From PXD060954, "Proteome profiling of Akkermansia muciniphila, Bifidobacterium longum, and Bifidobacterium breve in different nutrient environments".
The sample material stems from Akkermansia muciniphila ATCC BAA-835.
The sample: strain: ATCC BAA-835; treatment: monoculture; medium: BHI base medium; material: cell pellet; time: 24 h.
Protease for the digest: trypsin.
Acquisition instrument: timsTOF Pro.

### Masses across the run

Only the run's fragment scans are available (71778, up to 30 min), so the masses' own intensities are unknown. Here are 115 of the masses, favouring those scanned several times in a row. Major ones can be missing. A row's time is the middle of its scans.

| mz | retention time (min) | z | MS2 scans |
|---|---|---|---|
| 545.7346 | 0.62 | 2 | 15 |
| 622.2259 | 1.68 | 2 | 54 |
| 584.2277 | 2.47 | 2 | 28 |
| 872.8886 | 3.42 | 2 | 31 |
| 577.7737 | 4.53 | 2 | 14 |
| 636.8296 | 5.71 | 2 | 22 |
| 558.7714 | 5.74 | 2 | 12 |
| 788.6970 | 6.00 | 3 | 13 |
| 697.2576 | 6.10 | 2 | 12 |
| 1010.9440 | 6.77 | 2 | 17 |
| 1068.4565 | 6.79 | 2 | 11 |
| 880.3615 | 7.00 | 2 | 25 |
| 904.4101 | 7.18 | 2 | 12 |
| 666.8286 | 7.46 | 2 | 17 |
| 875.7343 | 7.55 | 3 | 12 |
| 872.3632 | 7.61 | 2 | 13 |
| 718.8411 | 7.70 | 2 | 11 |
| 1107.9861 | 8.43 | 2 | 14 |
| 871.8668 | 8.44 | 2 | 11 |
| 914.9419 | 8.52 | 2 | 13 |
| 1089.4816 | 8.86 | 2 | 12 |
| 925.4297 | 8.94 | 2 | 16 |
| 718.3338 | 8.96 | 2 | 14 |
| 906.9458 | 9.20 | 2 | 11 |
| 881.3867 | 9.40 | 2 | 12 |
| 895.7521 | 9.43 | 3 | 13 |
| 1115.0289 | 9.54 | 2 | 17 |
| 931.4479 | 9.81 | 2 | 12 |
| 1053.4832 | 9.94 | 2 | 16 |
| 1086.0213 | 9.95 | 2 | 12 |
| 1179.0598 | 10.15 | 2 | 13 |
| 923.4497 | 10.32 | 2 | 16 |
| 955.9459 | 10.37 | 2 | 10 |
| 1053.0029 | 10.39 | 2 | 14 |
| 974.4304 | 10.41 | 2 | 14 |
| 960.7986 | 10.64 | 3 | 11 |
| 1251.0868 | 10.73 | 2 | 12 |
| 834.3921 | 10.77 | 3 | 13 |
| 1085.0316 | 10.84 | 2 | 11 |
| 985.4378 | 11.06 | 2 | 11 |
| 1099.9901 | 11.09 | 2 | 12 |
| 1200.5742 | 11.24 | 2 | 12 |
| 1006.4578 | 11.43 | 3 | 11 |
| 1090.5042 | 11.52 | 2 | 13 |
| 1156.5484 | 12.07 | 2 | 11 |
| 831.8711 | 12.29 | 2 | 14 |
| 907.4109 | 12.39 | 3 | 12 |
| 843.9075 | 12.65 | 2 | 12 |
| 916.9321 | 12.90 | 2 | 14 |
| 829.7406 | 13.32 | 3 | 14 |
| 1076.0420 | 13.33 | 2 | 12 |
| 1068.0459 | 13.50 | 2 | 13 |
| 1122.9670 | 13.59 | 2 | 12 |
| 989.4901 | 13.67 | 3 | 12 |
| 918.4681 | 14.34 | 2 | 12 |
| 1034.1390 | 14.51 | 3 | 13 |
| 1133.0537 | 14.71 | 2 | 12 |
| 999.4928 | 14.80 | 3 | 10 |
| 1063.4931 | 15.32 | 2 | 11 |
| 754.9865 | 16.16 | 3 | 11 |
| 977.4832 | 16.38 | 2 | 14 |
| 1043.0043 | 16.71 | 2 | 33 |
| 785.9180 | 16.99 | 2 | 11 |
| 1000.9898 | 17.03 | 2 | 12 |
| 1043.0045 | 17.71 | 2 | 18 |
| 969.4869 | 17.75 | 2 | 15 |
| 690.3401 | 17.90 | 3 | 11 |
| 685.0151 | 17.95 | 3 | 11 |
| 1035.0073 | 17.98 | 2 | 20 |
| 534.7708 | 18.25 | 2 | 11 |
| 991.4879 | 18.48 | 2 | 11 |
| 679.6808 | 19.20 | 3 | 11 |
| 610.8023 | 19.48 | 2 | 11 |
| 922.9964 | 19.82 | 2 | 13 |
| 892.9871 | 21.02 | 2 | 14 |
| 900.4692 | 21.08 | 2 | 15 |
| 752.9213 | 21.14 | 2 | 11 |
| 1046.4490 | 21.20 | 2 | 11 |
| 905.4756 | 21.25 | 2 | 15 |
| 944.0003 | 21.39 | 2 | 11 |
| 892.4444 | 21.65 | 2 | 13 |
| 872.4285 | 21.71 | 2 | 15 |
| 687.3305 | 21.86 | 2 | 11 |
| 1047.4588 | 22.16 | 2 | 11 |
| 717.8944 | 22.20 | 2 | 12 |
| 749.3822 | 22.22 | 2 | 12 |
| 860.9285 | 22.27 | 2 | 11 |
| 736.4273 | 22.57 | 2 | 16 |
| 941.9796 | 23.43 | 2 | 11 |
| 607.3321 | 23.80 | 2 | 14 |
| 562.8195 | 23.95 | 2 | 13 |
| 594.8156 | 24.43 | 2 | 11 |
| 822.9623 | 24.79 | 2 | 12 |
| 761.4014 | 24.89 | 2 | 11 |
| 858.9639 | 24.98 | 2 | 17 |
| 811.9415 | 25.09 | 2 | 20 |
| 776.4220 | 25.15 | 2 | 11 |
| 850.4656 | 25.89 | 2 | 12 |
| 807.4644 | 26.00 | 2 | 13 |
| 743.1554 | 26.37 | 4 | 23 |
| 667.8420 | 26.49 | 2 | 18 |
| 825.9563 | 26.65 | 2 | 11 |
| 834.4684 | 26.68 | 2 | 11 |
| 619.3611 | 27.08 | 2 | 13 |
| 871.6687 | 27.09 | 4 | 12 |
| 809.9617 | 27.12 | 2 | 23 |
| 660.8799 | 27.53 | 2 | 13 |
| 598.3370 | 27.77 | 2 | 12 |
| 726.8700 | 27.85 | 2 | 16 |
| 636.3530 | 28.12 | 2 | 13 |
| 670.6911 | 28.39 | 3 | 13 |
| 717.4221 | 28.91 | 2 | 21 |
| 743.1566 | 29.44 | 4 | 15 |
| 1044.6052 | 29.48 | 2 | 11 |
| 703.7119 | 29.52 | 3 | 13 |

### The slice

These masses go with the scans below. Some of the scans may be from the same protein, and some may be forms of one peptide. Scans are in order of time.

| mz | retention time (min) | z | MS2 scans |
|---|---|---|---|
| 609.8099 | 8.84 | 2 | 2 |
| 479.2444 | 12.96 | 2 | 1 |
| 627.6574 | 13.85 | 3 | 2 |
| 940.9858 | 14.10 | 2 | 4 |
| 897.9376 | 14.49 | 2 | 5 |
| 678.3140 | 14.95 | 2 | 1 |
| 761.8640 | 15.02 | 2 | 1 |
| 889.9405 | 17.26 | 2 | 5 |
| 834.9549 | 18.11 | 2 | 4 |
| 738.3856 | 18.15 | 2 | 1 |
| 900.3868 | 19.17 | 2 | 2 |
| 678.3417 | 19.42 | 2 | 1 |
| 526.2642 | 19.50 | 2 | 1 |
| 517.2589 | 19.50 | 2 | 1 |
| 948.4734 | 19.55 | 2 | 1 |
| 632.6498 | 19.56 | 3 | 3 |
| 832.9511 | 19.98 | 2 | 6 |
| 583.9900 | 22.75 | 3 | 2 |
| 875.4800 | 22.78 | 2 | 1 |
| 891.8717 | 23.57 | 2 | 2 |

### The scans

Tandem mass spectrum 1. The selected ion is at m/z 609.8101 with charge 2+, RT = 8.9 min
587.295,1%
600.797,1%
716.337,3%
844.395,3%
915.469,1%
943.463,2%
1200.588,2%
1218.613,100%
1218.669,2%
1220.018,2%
Top hit: RAEVMEQVEK
Certainty: very likely
Ion assignments:
587.30 → b5
600.80 → p-18^2+
716.34 → b6
844.40 → b7
915.47 → a8
943.46 → b8
1218.61 → p

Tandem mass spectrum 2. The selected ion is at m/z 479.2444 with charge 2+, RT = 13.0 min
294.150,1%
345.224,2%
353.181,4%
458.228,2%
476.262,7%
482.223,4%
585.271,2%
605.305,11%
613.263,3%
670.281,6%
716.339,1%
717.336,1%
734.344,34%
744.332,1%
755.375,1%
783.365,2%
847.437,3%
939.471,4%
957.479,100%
Top hit: none found

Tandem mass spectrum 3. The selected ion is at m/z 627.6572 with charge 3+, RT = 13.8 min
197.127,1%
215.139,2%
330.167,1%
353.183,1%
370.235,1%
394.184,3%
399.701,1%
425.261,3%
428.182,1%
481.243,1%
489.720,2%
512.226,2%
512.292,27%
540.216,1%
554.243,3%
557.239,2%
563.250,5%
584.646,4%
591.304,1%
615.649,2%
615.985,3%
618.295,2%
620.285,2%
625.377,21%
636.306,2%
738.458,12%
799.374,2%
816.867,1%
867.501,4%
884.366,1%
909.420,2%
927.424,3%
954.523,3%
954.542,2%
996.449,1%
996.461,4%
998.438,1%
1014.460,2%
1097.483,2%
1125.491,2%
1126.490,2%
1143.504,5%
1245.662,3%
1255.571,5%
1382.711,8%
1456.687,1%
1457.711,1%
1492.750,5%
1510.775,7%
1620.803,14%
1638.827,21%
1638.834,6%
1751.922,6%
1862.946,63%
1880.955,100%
Top hit: EIQQHYQSELISHIR
Certainty: near certain
Ion assignments:
215.14 → a2
330.17 → int SEL
353.18 → b3-18
394.18 → int QQH
425.26 → y3
481.24 → b4-18
512.29 → y4
563.25 → b9-18^2+
584.65 → y14^3+
618.30 → b5-18
620.29 → b10-17^2+
625.38 → y5
636.31 → b5
738.46 → y6
799.37 → b6
867.50 → y7
909.42 → b7-18
927.42 → b7
954.54 → y8
996.45 → b8-18
1014.46 → b8
1125.49 → b9-18
1126.49 → b9-17
1143.50 → b9
1245.66 → y10
1382.71 → y11
1456.69 → b12
1492.75 → y12-18
1510.78 → y12
1620.80 → y13-18
1638.83 → y13
1751.92 → y14
1880.96 → p

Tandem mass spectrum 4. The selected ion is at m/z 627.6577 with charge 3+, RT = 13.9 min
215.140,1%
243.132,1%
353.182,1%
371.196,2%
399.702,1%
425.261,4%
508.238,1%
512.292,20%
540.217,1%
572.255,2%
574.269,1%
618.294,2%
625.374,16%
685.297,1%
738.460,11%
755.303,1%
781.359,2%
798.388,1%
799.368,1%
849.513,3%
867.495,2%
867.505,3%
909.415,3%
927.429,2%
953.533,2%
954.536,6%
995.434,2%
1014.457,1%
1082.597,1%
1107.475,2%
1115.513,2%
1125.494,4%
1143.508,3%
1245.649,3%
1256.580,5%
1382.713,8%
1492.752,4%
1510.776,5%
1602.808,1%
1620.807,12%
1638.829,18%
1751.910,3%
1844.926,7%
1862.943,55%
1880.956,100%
Same precursor as scan 3 and at about the same time. The peaks in common include scan 3's y6, y7, y8, y10, y11, y12, y13 and y14.
Top hit: EIQQHYQSELISHIR
Certainty: near certain
Ion assignments:
215.14 → a2
243.13 → b2
353.18 → b3-18
371.20 → b3
425.26 → y3
512.29 → y4
572.26 → b9^2+
618.29 → b5-18
625.37 → y5
738.46 → y6
781.36 → b6-18
799.37 → b6
867.51 → y7
909.42 → b7-18
927.43 → b7
954.54 → y8
1014.46 → b8
1082.60 → y9
1115.51 → a9
1125.49 → b9-18
1143.51 → b9
1245.65 → y10
1256.58 → b10
1382.71 → y11
1492.75 → y12-18
1510.78 → y12
1620.81 → y13-18
1638.83 → y13
1751.91 → y14
1880.96 → p

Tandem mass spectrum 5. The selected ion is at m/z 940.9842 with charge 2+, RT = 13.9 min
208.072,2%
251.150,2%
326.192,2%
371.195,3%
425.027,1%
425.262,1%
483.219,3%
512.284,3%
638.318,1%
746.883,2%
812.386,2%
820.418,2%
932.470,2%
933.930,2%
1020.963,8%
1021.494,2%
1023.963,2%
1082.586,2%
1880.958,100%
Same neutral mass as scan 4, at another charge and at about the same time. The peaks in common include scan 4's b3, y3, y4 and y9.
Top hit: EIQQHYQSELISHIR
Certainty: very likely
Ion assignments:
371.20 → b3
425.26 → y3
512.28 → y4
746.88 → y12-18^2+
932.47 → p-17^2+
1082.59 → y9
1880.96 → p

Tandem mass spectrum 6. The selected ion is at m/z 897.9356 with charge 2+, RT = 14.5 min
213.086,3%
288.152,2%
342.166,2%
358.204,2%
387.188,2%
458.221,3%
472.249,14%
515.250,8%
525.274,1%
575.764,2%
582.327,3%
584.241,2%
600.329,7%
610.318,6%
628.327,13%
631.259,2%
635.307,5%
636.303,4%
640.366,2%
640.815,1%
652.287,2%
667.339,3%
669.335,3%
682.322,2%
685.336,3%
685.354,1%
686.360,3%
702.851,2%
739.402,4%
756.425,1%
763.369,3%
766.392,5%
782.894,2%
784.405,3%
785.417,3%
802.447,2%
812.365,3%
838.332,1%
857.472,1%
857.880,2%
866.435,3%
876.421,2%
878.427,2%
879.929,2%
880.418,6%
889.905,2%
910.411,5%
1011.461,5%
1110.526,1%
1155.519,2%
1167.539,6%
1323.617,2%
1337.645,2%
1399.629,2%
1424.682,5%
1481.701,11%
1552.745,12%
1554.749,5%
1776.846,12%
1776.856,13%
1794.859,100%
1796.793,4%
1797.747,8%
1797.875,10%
Top hit: ELAGSGIGVTM[+15.9949]QYPEAR
Certainty: near certain
Ion assignments:
458.22 → b5
472.25 → y4
515.25 → b6
575.76 → y10-17^2+
600.33 → a7
610.32 → b7-18
628.33 → b7
635.31 → y5
640.82 → y11^2+
667.34 → b8-18
669.34 → y12^2+
685.35 → b8
756.43 → a9
763.37 → y6
784.41 → b9
910.41 → y7
1011.46 → y8
1110.53 → y9
1167.54 → y10
1323.62 → b13
1337.65 → y12
1424.68 → y13
1481.70 → y14
1552.75 → y15
1794.86 → p

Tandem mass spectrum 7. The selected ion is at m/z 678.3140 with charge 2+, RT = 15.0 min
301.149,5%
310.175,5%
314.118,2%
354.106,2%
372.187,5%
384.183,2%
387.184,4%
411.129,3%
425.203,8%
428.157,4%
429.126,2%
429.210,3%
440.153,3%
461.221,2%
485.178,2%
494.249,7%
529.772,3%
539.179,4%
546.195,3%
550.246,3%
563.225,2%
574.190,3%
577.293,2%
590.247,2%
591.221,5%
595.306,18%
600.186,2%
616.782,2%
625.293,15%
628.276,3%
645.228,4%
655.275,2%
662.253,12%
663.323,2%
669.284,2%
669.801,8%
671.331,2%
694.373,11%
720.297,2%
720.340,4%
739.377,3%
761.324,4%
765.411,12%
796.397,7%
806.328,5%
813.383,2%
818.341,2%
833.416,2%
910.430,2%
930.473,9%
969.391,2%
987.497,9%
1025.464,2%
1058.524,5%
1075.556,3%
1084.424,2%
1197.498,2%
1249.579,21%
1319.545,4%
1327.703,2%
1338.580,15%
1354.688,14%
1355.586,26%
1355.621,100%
Top hit: no reliable match

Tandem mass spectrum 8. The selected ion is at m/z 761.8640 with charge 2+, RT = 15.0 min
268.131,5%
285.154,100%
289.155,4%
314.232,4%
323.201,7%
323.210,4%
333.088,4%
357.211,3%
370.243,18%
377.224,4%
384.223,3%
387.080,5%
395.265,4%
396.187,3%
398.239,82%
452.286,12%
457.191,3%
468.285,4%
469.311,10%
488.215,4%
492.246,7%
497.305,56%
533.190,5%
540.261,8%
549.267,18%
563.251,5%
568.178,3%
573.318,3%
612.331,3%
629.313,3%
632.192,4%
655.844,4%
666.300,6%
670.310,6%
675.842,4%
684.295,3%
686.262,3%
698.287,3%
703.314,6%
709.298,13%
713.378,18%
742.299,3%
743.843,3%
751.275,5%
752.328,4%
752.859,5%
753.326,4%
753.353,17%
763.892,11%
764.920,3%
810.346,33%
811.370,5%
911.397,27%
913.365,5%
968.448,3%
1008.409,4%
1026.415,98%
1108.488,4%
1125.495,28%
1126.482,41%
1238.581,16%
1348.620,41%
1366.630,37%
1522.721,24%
Top hit: GVQIVDTTC[+57.0215]GDVMK
Certainty: near certain
Ion assignments:
268.13 → b3-17
285.15 → b3
333.09 → int C[+57.0215]GD
370.24 → a4
377.22 → y3
398.24 → b4
469.31 → a5
492.25 → y4
497.31 → b5
549.27 → y5
563.25 → y10^2+
612.33 → b6
709.30 → y6
713.38 → b7
752.86 → p-18^2+
753.35 → p-17^2+
810.35 → y7
911.40 → y8
1008.41 → y9-18
1026.42 → y9
1125.50 → y10
1238.58 → y11
1348.62 → y12-18
1366.63 → y12
1522.72 → p

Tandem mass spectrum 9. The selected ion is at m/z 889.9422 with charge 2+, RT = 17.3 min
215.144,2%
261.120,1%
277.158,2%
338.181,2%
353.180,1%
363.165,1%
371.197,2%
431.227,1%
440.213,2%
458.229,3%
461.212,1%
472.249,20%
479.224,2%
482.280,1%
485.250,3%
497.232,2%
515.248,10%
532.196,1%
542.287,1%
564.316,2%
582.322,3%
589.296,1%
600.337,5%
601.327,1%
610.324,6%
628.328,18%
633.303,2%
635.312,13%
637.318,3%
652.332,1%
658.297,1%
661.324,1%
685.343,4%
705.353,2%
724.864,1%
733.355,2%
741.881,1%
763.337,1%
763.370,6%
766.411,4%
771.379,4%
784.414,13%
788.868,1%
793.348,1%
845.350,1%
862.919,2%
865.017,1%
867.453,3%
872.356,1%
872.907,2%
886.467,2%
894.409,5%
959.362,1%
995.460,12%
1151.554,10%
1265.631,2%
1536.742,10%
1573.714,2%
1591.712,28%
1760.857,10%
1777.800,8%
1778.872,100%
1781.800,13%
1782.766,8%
Against scan 6, this peptide measures about 15.99 Da lighter. The peaks in common include scan 6's b5, b6, b7, b8, b9, y4, y5 and y6. Moved by the same mass: that scan's y7 to 894.41, y8 to 995.46, y10 to 1151.55, y15 to 1536.74.
Top hit: ELAGSGIGVTMQYPEAR
Certainty: near certain
Ion assignments:
353.18 → b4-18
371.20 → b4
440.21 → b5-18
458.23 → b5
472.25 → y4
497.23 → b6-18
515.25 → b6
600.34 → a7
610.32 → b7-18
628.33 → b7
635.31 → y5
652.33 → y12-18^2+
661.32 → y12^2+
685.34 → b8
733.36 → y14^2+
763.37 → y6
766.41 → b9-18
784.41 → b9
867.45 → b10-18
894.41 → y7
995.46 → y8
1151.55 → y10
1536.74 → y15
1778.87 → p

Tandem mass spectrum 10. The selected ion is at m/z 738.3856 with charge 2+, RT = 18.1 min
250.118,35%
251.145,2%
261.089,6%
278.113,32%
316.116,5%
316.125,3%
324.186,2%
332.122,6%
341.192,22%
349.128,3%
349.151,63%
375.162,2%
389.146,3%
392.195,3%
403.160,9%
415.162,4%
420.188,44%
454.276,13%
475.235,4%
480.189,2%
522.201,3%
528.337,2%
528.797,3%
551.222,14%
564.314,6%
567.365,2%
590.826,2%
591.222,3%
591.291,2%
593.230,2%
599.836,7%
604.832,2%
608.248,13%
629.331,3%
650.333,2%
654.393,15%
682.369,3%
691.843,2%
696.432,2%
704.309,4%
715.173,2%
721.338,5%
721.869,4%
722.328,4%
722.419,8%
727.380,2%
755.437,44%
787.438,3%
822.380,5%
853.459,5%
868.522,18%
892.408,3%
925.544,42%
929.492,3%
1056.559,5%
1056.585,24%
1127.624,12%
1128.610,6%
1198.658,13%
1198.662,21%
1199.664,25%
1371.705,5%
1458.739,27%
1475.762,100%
Top hit: NYAAMGITSIIHGK
Certainty: near certain
Ion assignments:
250.12 → a2
261.09 → b2-17
278.11 → b2
332.12 → b3-17
341.19 → y3
349.15 → b3
392.20 → a4
403.16 → b4-17
420.19 → b4
454.28 → y4
528.80 → y10^2+
551.22 → b5
564.31 → y11^2+
567.37 → y5
590.83 → y12-18^2+
591.22 → b6-17
599.84 → y12^2+
608.25 → b6
654.39 → y6
704.31 → b7-17
721.34 → b7
755.44 → y7
822.38 → b8
868.52 → y8
925.54 → y9
1056.59 → y10
1127.62 → y11
1198.66 → y12
1199.66 → y12 iso1
1475.76 → p

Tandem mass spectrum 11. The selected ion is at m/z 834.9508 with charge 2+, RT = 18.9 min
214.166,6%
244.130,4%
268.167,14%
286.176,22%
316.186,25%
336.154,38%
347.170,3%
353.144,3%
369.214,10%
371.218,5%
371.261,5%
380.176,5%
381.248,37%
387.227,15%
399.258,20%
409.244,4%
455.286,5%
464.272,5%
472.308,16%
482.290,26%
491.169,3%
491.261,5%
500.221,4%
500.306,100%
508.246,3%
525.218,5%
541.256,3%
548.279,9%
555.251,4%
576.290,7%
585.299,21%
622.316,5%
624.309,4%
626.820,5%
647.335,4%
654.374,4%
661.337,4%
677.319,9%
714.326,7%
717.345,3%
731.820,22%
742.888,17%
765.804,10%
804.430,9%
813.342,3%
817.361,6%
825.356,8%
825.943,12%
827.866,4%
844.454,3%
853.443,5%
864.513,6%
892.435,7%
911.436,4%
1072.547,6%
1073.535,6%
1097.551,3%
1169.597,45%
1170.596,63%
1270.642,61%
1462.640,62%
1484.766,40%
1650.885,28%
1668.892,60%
Top hit: AITITPGPIQEGPW[+3.9949]GK
Certainty: likely
Ion assignments:
268.17 → b3-18
286.18 → b3
316.19 → int TIT
369.21 → int ITPG
371.26 → a4
381.25 → b4-18
399.26 → b4
472.31 → a5
482.29 → b5-18
491.26 → y4
500.31 → b5
548.28 → y5
576.29 → y11-18^2+
585.30 → y11^2+
622.32 → int PGPIQE
626.82 → y12-18^2+
654.37 → b7
677.32 → y6
742.89 → y14^2+
825.94 → p-18^2+
864.51 → b9
1072.55 → y10
1169.60 → y11
1170.60 → y11 iso1
1270.64 → y12
1484.77 → y14
1668.89 → p

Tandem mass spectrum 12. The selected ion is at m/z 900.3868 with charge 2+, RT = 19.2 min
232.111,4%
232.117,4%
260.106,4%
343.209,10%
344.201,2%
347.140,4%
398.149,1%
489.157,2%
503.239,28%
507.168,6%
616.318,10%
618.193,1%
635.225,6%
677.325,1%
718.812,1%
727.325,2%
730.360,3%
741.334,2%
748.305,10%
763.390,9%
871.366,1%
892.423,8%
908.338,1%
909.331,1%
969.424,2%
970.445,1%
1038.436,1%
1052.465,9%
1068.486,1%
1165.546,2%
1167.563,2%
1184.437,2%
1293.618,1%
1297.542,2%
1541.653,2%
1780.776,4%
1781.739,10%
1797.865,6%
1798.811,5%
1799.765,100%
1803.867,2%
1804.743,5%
Top hit: C[+57.0215]VSC[+57.0215]QLC[+57.0215]EFIC[+57.0215]PAR
Certainty: near certain
Ion assignments:
232.11 → a2
260.11 → b2
343.21 → y3
347.14 → b3
489.16 → b4-18
503.24 → y4
507.17 → b4
616.32 → y5
618.19 → b5-17
635.23 → b5
718.81 → y11-17^2+
727.33 → y11^2+
748.31 → b6
763.39 → y6
892.42 → y7
908.34 → b7
1052.47 → y8
1165.55 → y9
1184.44 → b9
1293.62 → y10
1297.54 → b10
1799.77 → p

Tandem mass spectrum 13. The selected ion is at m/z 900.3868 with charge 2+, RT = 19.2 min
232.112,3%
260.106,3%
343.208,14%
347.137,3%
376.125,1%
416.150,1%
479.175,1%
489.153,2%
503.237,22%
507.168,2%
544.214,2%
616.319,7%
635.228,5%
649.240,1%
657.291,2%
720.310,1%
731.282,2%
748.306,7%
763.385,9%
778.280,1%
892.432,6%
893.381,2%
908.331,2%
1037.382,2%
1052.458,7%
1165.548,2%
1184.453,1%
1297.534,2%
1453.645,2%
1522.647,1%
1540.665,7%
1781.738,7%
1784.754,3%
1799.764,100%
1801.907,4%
The same precursor as scan 12 and at about the same time. Recurring here: that scan's b10, y3, y4, y5, y6, y7, y8 and y9.
Top hit: C[+57.0215]VSC[+57.0215]QLC[+57.0215]EFIC[+57.0215]PAR
Certainty: near certain
Ion assignments:
232.11 → a2
260.11 → b2
343.21 → y3
347.14 → b3
376.13 → int SC[+57.0215]Q
479.18 → a4
489.15 → b4-18
503.24 → y4
507.17 → b4
616.32 → y5
635.23 → b5
720.31 → a6
731.28 → b6-17
748.31 → b6
763.39 → y6
892.43 → y7
908.33 → b7
1037.38 → b8
1052.46 → y8
1165.55 → y9
1184.45 → b9
1297.53 → b10
1453.65 → y11
1522.65 → y12-18
1540.67 → y12
1799.76 → p

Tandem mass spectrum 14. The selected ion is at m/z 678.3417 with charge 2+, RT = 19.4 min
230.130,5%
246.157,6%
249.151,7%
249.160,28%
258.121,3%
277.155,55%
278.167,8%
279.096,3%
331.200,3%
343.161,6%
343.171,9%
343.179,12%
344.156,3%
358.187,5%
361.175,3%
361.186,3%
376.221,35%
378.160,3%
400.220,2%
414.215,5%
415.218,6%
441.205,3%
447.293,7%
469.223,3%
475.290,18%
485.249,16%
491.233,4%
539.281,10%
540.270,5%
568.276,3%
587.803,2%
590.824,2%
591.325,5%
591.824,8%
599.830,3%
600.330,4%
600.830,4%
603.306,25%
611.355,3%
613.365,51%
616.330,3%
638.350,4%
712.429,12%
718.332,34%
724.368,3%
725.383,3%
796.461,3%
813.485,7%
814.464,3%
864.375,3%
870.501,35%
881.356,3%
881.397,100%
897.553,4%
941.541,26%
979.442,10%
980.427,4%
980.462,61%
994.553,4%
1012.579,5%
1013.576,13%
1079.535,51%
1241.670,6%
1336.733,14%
Top hit: YLVVYDLEDAR
Certainty: near certain
Ion assignments:
246.16 → y2
249.16 → a2
277.16 → b2
279.10 → int YD
343.17 → y3-18
344.16 → y3-17
361.19 → y3
376.22 → b3
441.21 → y7^2+
447.29 → a4
475.29 → b4
540.27 → y9^2+
587.80 → y10-18^2+
603.31 → y5
638.35 → b5
718.33 → y6
864.38 → y7-17
881.40 → y7
980.46 → y8
1079.54 → y9
Looks chimeric with: GVWAAGTVPVEIR [z=2] - b4 414.22, b5 485.25, y5 613.37, y6 712.43, y7 813.49, y8 870.50, y9 941.54, y10 1012.58

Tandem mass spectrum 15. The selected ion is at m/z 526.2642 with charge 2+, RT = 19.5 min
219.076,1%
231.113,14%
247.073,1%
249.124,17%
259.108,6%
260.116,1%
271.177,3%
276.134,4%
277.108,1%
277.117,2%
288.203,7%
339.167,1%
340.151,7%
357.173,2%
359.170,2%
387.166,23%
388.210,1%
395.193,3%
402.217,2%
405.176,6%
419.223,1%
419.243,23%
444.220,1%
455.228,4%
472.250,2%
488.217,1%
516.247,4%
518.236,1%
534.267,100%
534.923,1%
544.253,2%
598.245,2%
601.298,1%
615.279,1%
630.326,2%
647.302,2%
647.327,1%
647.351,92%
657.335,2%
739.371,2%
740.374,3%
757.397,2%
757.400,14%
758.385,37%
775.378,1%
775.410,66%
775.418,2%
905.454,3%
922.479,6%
Top hit: EFQIDMLR
Certainty: near certain
Ion assignments:
247.07 → int DM
249.12 → a2
259.11 → b2-18
271.18 → y2-17
276.13 → int FQ
277.12 → b2
288.20 → y2
387.17 → b3-18
388.21 → y6^2+
402.22 → y3-17
405.18 → b3
419.24 → y3
488.22 → int QIDM
534.27 → y4
615.28 → b5-18
630.33 → y5-17
647.35 → y5
757.40 → y6-18
758.39 → y6-17
775.41 → y6
905.45 → y7-17
922.48 → y7

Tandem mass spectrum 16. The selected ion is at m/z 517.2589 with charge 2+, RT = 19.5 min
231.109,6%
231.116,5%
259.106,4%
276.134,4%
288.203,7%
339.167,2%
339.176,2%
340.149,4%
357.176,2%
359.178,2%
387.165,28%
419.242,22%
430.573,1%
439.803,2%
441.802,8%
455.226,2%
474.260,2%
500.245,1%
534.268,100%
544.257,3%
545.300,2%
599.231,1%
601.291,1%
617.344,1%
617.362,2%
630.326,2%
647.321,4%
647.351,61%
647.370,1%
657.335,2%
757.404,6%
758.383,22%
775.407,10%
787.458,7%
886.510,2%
Relative to scan 15, the neutral mass is about 18.01 Da lighter. Shared peaks include scan 15's y2, y3, y4, y5 and y6. Shifted by that mass: that scan's b2 to 259.11, b3 to 387.17.
Top hit: [-18.0106]-EFQIDMLR
Certainty: likely
Ion assignments:
231.11 → a2
259.11 → b2
276.13 → int FQ
288.20 → y2
357.18 → int QID
387.17 → b3
419.24 → y3
500.25 → b4
534.27 → y4
630.33 → y5-17
647.35 → y5
757.40 → y6-18
758.38 → y6-17
775.41 → y6

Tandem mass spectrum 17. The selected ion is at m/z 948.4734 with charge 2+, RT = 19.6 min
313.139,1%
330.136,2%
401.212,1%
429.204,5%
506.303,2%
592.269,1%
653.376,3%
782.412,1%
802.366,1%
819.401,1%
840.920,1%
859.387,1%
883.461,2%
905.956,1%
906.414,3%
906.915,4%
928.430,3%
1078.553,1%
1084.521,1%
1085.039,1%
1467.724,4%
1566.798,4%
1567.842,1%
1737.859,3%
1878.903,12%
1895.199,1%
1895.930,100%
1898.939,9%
Top hit: SAGNVYNLGHTEFFLAR
Certainty: near certain
Ion assignments:
330.14 → b4
401.21 → a5
429.20 → b5
506.30 → y4
592.27 → b6
653.38 → y5
782.41 → y6
802.37 → b8-17
819.40 → b8
840.92 → y14^2+
859.39 → b9-17
883.46 → y7
1467.72 → y12
1566.80 → y13
1737.86 → y15
1895.93 → p

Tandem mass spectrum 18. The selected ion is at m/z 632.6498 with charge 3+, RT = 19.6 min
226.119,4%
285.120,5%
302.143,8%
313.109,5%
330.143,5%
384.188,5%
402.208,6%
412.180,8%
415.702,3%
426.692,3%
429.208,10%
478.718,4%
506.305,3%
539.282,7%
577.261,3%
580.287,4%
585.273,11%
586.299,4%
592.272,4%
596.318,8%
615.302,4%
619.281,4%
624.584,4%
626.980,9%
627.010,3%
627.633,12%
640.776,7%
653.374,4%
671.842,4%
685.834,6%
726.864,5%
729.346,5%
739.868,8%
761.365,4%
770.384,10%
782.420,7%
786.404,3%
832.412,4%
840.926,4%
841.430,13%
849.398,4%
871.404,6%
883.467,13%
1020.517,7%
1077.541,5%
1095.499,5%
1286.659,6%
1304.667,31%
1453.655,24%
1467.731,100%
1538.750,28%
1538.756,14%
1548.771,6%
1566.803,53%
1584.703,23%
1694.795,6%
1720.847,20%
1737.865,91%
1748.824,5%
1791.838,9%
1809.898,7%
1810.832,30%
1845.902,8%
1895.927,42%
The same neutral mass as scan 17, in a different charge state and at about the same time. Shared peaks include that scan's y4, y5, y6, y7, y12, y13, y14^2+ and y15.
Top hit: SAGNVYNLGHTEFFLAR
Certainty: near certain
Ion assignments:
302.14 → a4
313.11 → b4-17
330.14 → b4
412.18 → b5-17
429.21 → b5
506.31 → y4
539.28 → y9^2+
592.27 → b6
626.98 → p-17^3+
653.37 → y5
782.42 → y6
832.41 → y14-17^2+
840.93 → y14^2+
883.47 → y7
1020.52 → y8
1077.54 → y9
1286.66 → y11-18
1304.67 → y11
1467.73 → y12
1548.77 → y13-18
1566.80 → y13
1720.85 → y15-17
1737.87 → y15
1895.93 → p

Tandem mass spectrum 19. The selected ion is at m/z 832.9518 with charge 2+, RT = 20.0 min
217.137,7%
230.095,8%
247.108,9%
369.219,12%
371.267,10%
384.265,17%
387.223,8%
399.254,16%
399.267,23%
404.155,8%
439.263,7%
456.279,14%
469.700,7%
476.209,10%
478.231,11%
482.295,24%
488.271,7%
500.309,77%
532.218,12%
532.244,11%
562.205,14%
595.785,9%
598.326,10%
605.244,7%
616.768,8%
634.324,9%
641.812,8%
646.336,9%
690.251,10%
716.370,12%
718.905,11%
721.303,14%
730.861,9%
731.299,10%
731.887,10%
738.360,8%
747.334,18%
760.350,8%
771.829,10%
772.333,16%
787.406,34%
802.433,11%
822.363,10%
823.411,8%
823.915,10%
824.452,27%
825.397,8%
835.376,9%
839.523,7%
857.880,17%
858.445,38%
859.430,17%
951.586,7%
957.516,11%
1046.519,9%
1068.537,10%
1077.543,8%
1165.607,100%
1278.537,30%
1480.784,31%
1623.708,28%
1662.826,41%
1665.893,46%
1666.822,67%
Top hit: AITITPGPIQEGPWGK
Certainty: very likely
Ion assignments:
371.27 → a4
399.25 → b4
482.30 → b5-18
500.31 → b5
731.89 → y14-18^2+
824.45 → p-17^2+
1068.54 → y10
1165.61 → y11
1480.78 → y14
Looks chimeric with: GIDGPM[+15.9949]SGYNGNVYTVAAALENNR [z=3] - y6 716.37, b8 731.30, y7 787.41, y8 858.45, y9 957.52, b13 1278.54

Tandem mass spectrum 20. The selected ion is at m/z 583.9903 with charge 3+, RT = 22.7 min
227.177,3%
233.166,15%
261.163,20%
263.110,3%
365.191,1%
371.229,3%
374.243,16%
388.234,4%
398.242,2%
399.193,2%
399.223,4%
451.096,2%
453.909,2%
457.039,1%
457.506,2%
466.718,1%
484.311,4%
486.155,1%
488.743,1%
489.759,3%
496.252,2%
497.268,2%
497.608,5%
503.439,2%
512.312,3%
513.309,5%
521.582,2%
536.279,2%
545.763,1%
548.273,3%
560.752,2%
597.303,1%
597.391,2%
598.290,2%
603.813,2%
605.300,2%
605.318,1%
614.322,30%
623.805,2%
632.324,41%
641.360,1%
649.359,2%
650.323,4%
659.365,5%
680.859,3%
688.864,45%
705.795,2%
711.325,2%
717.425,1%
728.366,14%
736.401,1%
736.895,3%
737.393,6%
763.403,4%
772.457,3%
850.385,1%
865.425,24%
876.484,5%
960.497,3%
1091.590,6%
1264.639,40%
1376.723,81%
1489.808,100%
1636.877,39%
Top hit: IFLIGDIIHNPEVNR
Certainty: near certain
Ion assignments:
227.18 → int LI
233.17 → a2
365.19 → int IHN
374.24 → b3
399.22 → int LIGD
489.76 → y8^2+
597.30 → y5-17
603.81 → y10^2+
614.32 → y5
623.81 → y11-17^2+
632.32 → y11^2+
641.36 → b6-18
688.86 → y12^2+
728.37 → y6
736.40 → y13-18^2+
736.90 → y13-17^2+
737.39 → y13-17^2+ iso1
772.46 → b7
865.43 → y7
960.50 → y8-18
1091.59 → y9
1376.72 → y12
1489.81 → y13
1636.88 → y14

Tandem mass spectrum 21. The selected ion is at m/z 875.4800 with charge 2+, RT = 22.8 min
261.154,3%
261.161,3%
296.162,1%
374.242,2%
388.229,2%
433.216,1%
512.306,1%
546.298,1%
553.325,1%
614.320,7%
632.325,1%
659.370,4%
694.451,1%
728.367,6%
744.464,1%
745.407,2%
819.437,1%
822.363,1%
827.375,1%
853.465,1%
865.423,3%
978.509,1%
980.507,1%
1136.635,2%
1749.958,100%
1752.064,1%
Same neutral mass as scan 20, at another charge and at about the same time. Recurring here: that scan's b3, y5, y6, y7 and y11^2+.
Top hit: IFLIGDIIHNPEVNR
Certainty: near certain
Ion assignments:
261.16 → b2
374.24 → b3
388.23 → y3
433.22 → y7^2+
546.30 → y9^2+
614.32 → y5
632.33 → y11^2+
659.37 → b6
728.37 → y6
745.41 → y13^2+
865.42 → y7
978.51 → y8
1136.64 → b10
1749.96 → p

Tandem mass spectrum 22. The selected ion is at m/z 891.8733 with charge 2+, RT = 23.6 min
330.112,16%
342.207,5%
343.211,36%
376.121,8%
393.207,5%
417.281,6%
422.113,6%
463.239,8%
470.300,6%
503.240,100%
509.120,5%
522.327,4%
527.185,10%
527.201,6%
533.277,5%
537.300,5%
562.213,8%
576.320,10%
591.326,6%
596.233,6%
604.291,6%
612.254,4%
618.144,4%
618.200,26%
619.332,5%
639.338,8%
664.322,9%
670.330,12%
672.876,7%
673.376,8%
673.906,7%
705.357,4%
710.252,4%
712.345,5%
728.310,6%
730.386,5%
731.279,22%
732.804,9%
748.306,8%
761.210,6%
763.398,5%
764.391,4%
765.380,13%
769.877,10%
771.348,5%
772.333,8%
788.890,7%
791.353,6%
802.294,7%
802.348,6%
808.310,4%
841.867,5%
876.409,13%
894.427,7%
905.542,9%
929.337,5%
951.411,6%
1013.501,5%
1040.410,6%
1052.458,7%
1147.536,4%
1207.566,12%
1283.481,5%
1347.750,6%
Top hit: C[+39.9949]VSC[+57.0215]QLC[+57.0215]EFIC[+57.0215]PAR
Certainty: toss-up
Ion assignments:
330.11 → b3
343.21 → y3
503.24 → y4
562.21 → int C[+57.0215]QLC[+57.0215]
618.20 → b5
731.28 → b6
763.40 → y6
1052.46 → y8
1147.54 → y9-18

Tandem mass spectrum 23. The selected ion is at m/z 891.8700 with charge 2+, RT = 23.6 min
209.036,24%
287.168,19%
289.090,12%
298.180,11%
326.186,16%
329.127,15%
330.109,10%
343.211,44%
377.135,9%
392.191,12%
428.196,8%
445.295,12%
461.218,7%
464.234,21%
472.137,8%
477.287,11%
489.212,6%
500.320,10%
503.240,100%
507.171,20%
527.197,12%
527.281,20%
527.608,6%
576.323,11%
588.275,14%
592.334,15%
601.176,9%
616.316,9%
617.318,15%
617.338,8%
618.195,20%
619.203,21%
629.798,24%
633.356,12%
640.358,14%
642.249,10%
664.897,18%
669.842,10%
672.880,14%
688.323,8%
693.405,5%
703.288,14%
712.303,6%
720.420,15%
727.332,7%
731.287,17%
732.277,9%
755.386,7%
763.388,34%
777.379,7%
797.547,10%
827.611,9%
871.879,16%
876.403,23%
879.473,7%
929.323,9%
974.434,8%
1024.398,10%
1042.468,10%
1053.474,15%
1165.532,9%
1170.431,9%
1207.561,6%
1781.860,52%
Against scan 12, this peptide measures about 17.03 Da lighter. Shared peaks include that scan's y3, y4, y5, y6, y9 and y11^2+. Moved by the same mass: that scan's b3 to 330.11, b5 to 618.20, b6 to 731.29.
Top hit: C[+39.9949]VSC[+57.0215]QLC[+57.0215]EFIC[+57.0215]PAR
Certainty: likely
Ion assignments:
326.19 → y3-17
329.13 → int C[+57.0215]PA
330.11 → b3
343.21 → y3
472.14 → b4-18
489.21 → int SC[+57.0215]QL
503.24 → y4
601.18 → b5-17
616.32 → y5
618.20 → b5
703.29 → a6
727.33 → y11^2+
731.29 → b6
763.39 → y6
1165.53 → y9

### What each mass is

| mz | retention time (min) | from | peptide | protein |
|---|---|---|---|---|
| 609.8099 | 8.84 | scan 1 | RAEVMEQVEK | ispH |
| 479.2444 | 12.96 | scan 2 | unknown | - |
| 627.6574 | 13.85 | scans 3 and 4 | EIQQHYQSELISHIR | ispH |
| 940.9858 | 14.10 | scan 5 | EIQQHYQSELISHIR | ispH |
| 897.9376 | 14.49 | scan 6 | ELAGSGIGVTM[+15.9949]QYPEAR | nuoI |
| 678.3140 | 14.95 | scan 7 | unknown | - |
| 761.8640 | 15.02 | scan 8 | GVQIVDTTC[+57.0215]GDVMK | ispH |
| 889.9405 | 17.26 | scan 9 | ELAGSGIGVTMQYPEAR | nuoI |
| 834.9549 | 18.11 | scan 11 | AITITPGPIQEGPW[+3.9949]GK (uncertain) | nuoI, if the peptide is right |
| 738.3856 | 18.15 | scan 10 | NYAAMGITSIIHGK | ispH |
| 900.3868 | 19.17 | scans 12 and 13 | C[+57.0215]VSC[+57.0215]QLC[+57.0215]EFIC[+57.0215]PAR | nuoI |
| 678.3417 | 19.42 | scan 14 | YLVVYDLEDAR | ispH |
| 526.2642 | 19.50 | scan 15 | EFQIDMLR | nuoI |
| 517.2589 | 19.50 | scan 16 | [-18.0106]-EFQIDMLR (uncertain) | nuoI, if the peptide is right |
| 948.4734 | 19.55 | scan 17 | SAGNVYNLGHTEFFLAR | ispH |
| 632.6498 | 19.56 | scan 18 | SAGNVYNLGHTEFFLAR | ispH |
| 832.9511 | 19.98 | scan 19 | AITITPGPIQEGPWGK | nuoI |
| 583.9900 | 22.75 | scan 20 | IFLIGDIIHNPEVNR | ispH |
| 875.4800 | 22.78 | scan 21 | IFLIGDIIHNPEVNR | ispH |
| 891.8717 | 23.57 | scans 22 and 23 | C[+39.9949]VSC[+57.0215]QLC[+57.0215]EFIC[+57.0215]PAR (uncertain) | nuoI, if the peptide is right |

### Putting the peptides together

- Scans 1, 3, 4, 5, 8, 10, 14, 17, 18, 20 and 21: 7 peptides of 4-hydroxy-3-methylbut-2-enyl diphosphate reductase (ispH, B2UM22). These scans cover residues 15-56, 83-97, 144-157, 164-177 and 199-209 of its 399 residues.
- Scans 6, 9, 12, 13, 15 and 19: 4 peptides of NADH-quinone oxidoreductase subunit I (nuoI, B2ULY5). These scans cover residues 46-62, 87-116 and 123-130 of its 187 residues. Scans 11, 16, 22 and 23 may belong here too.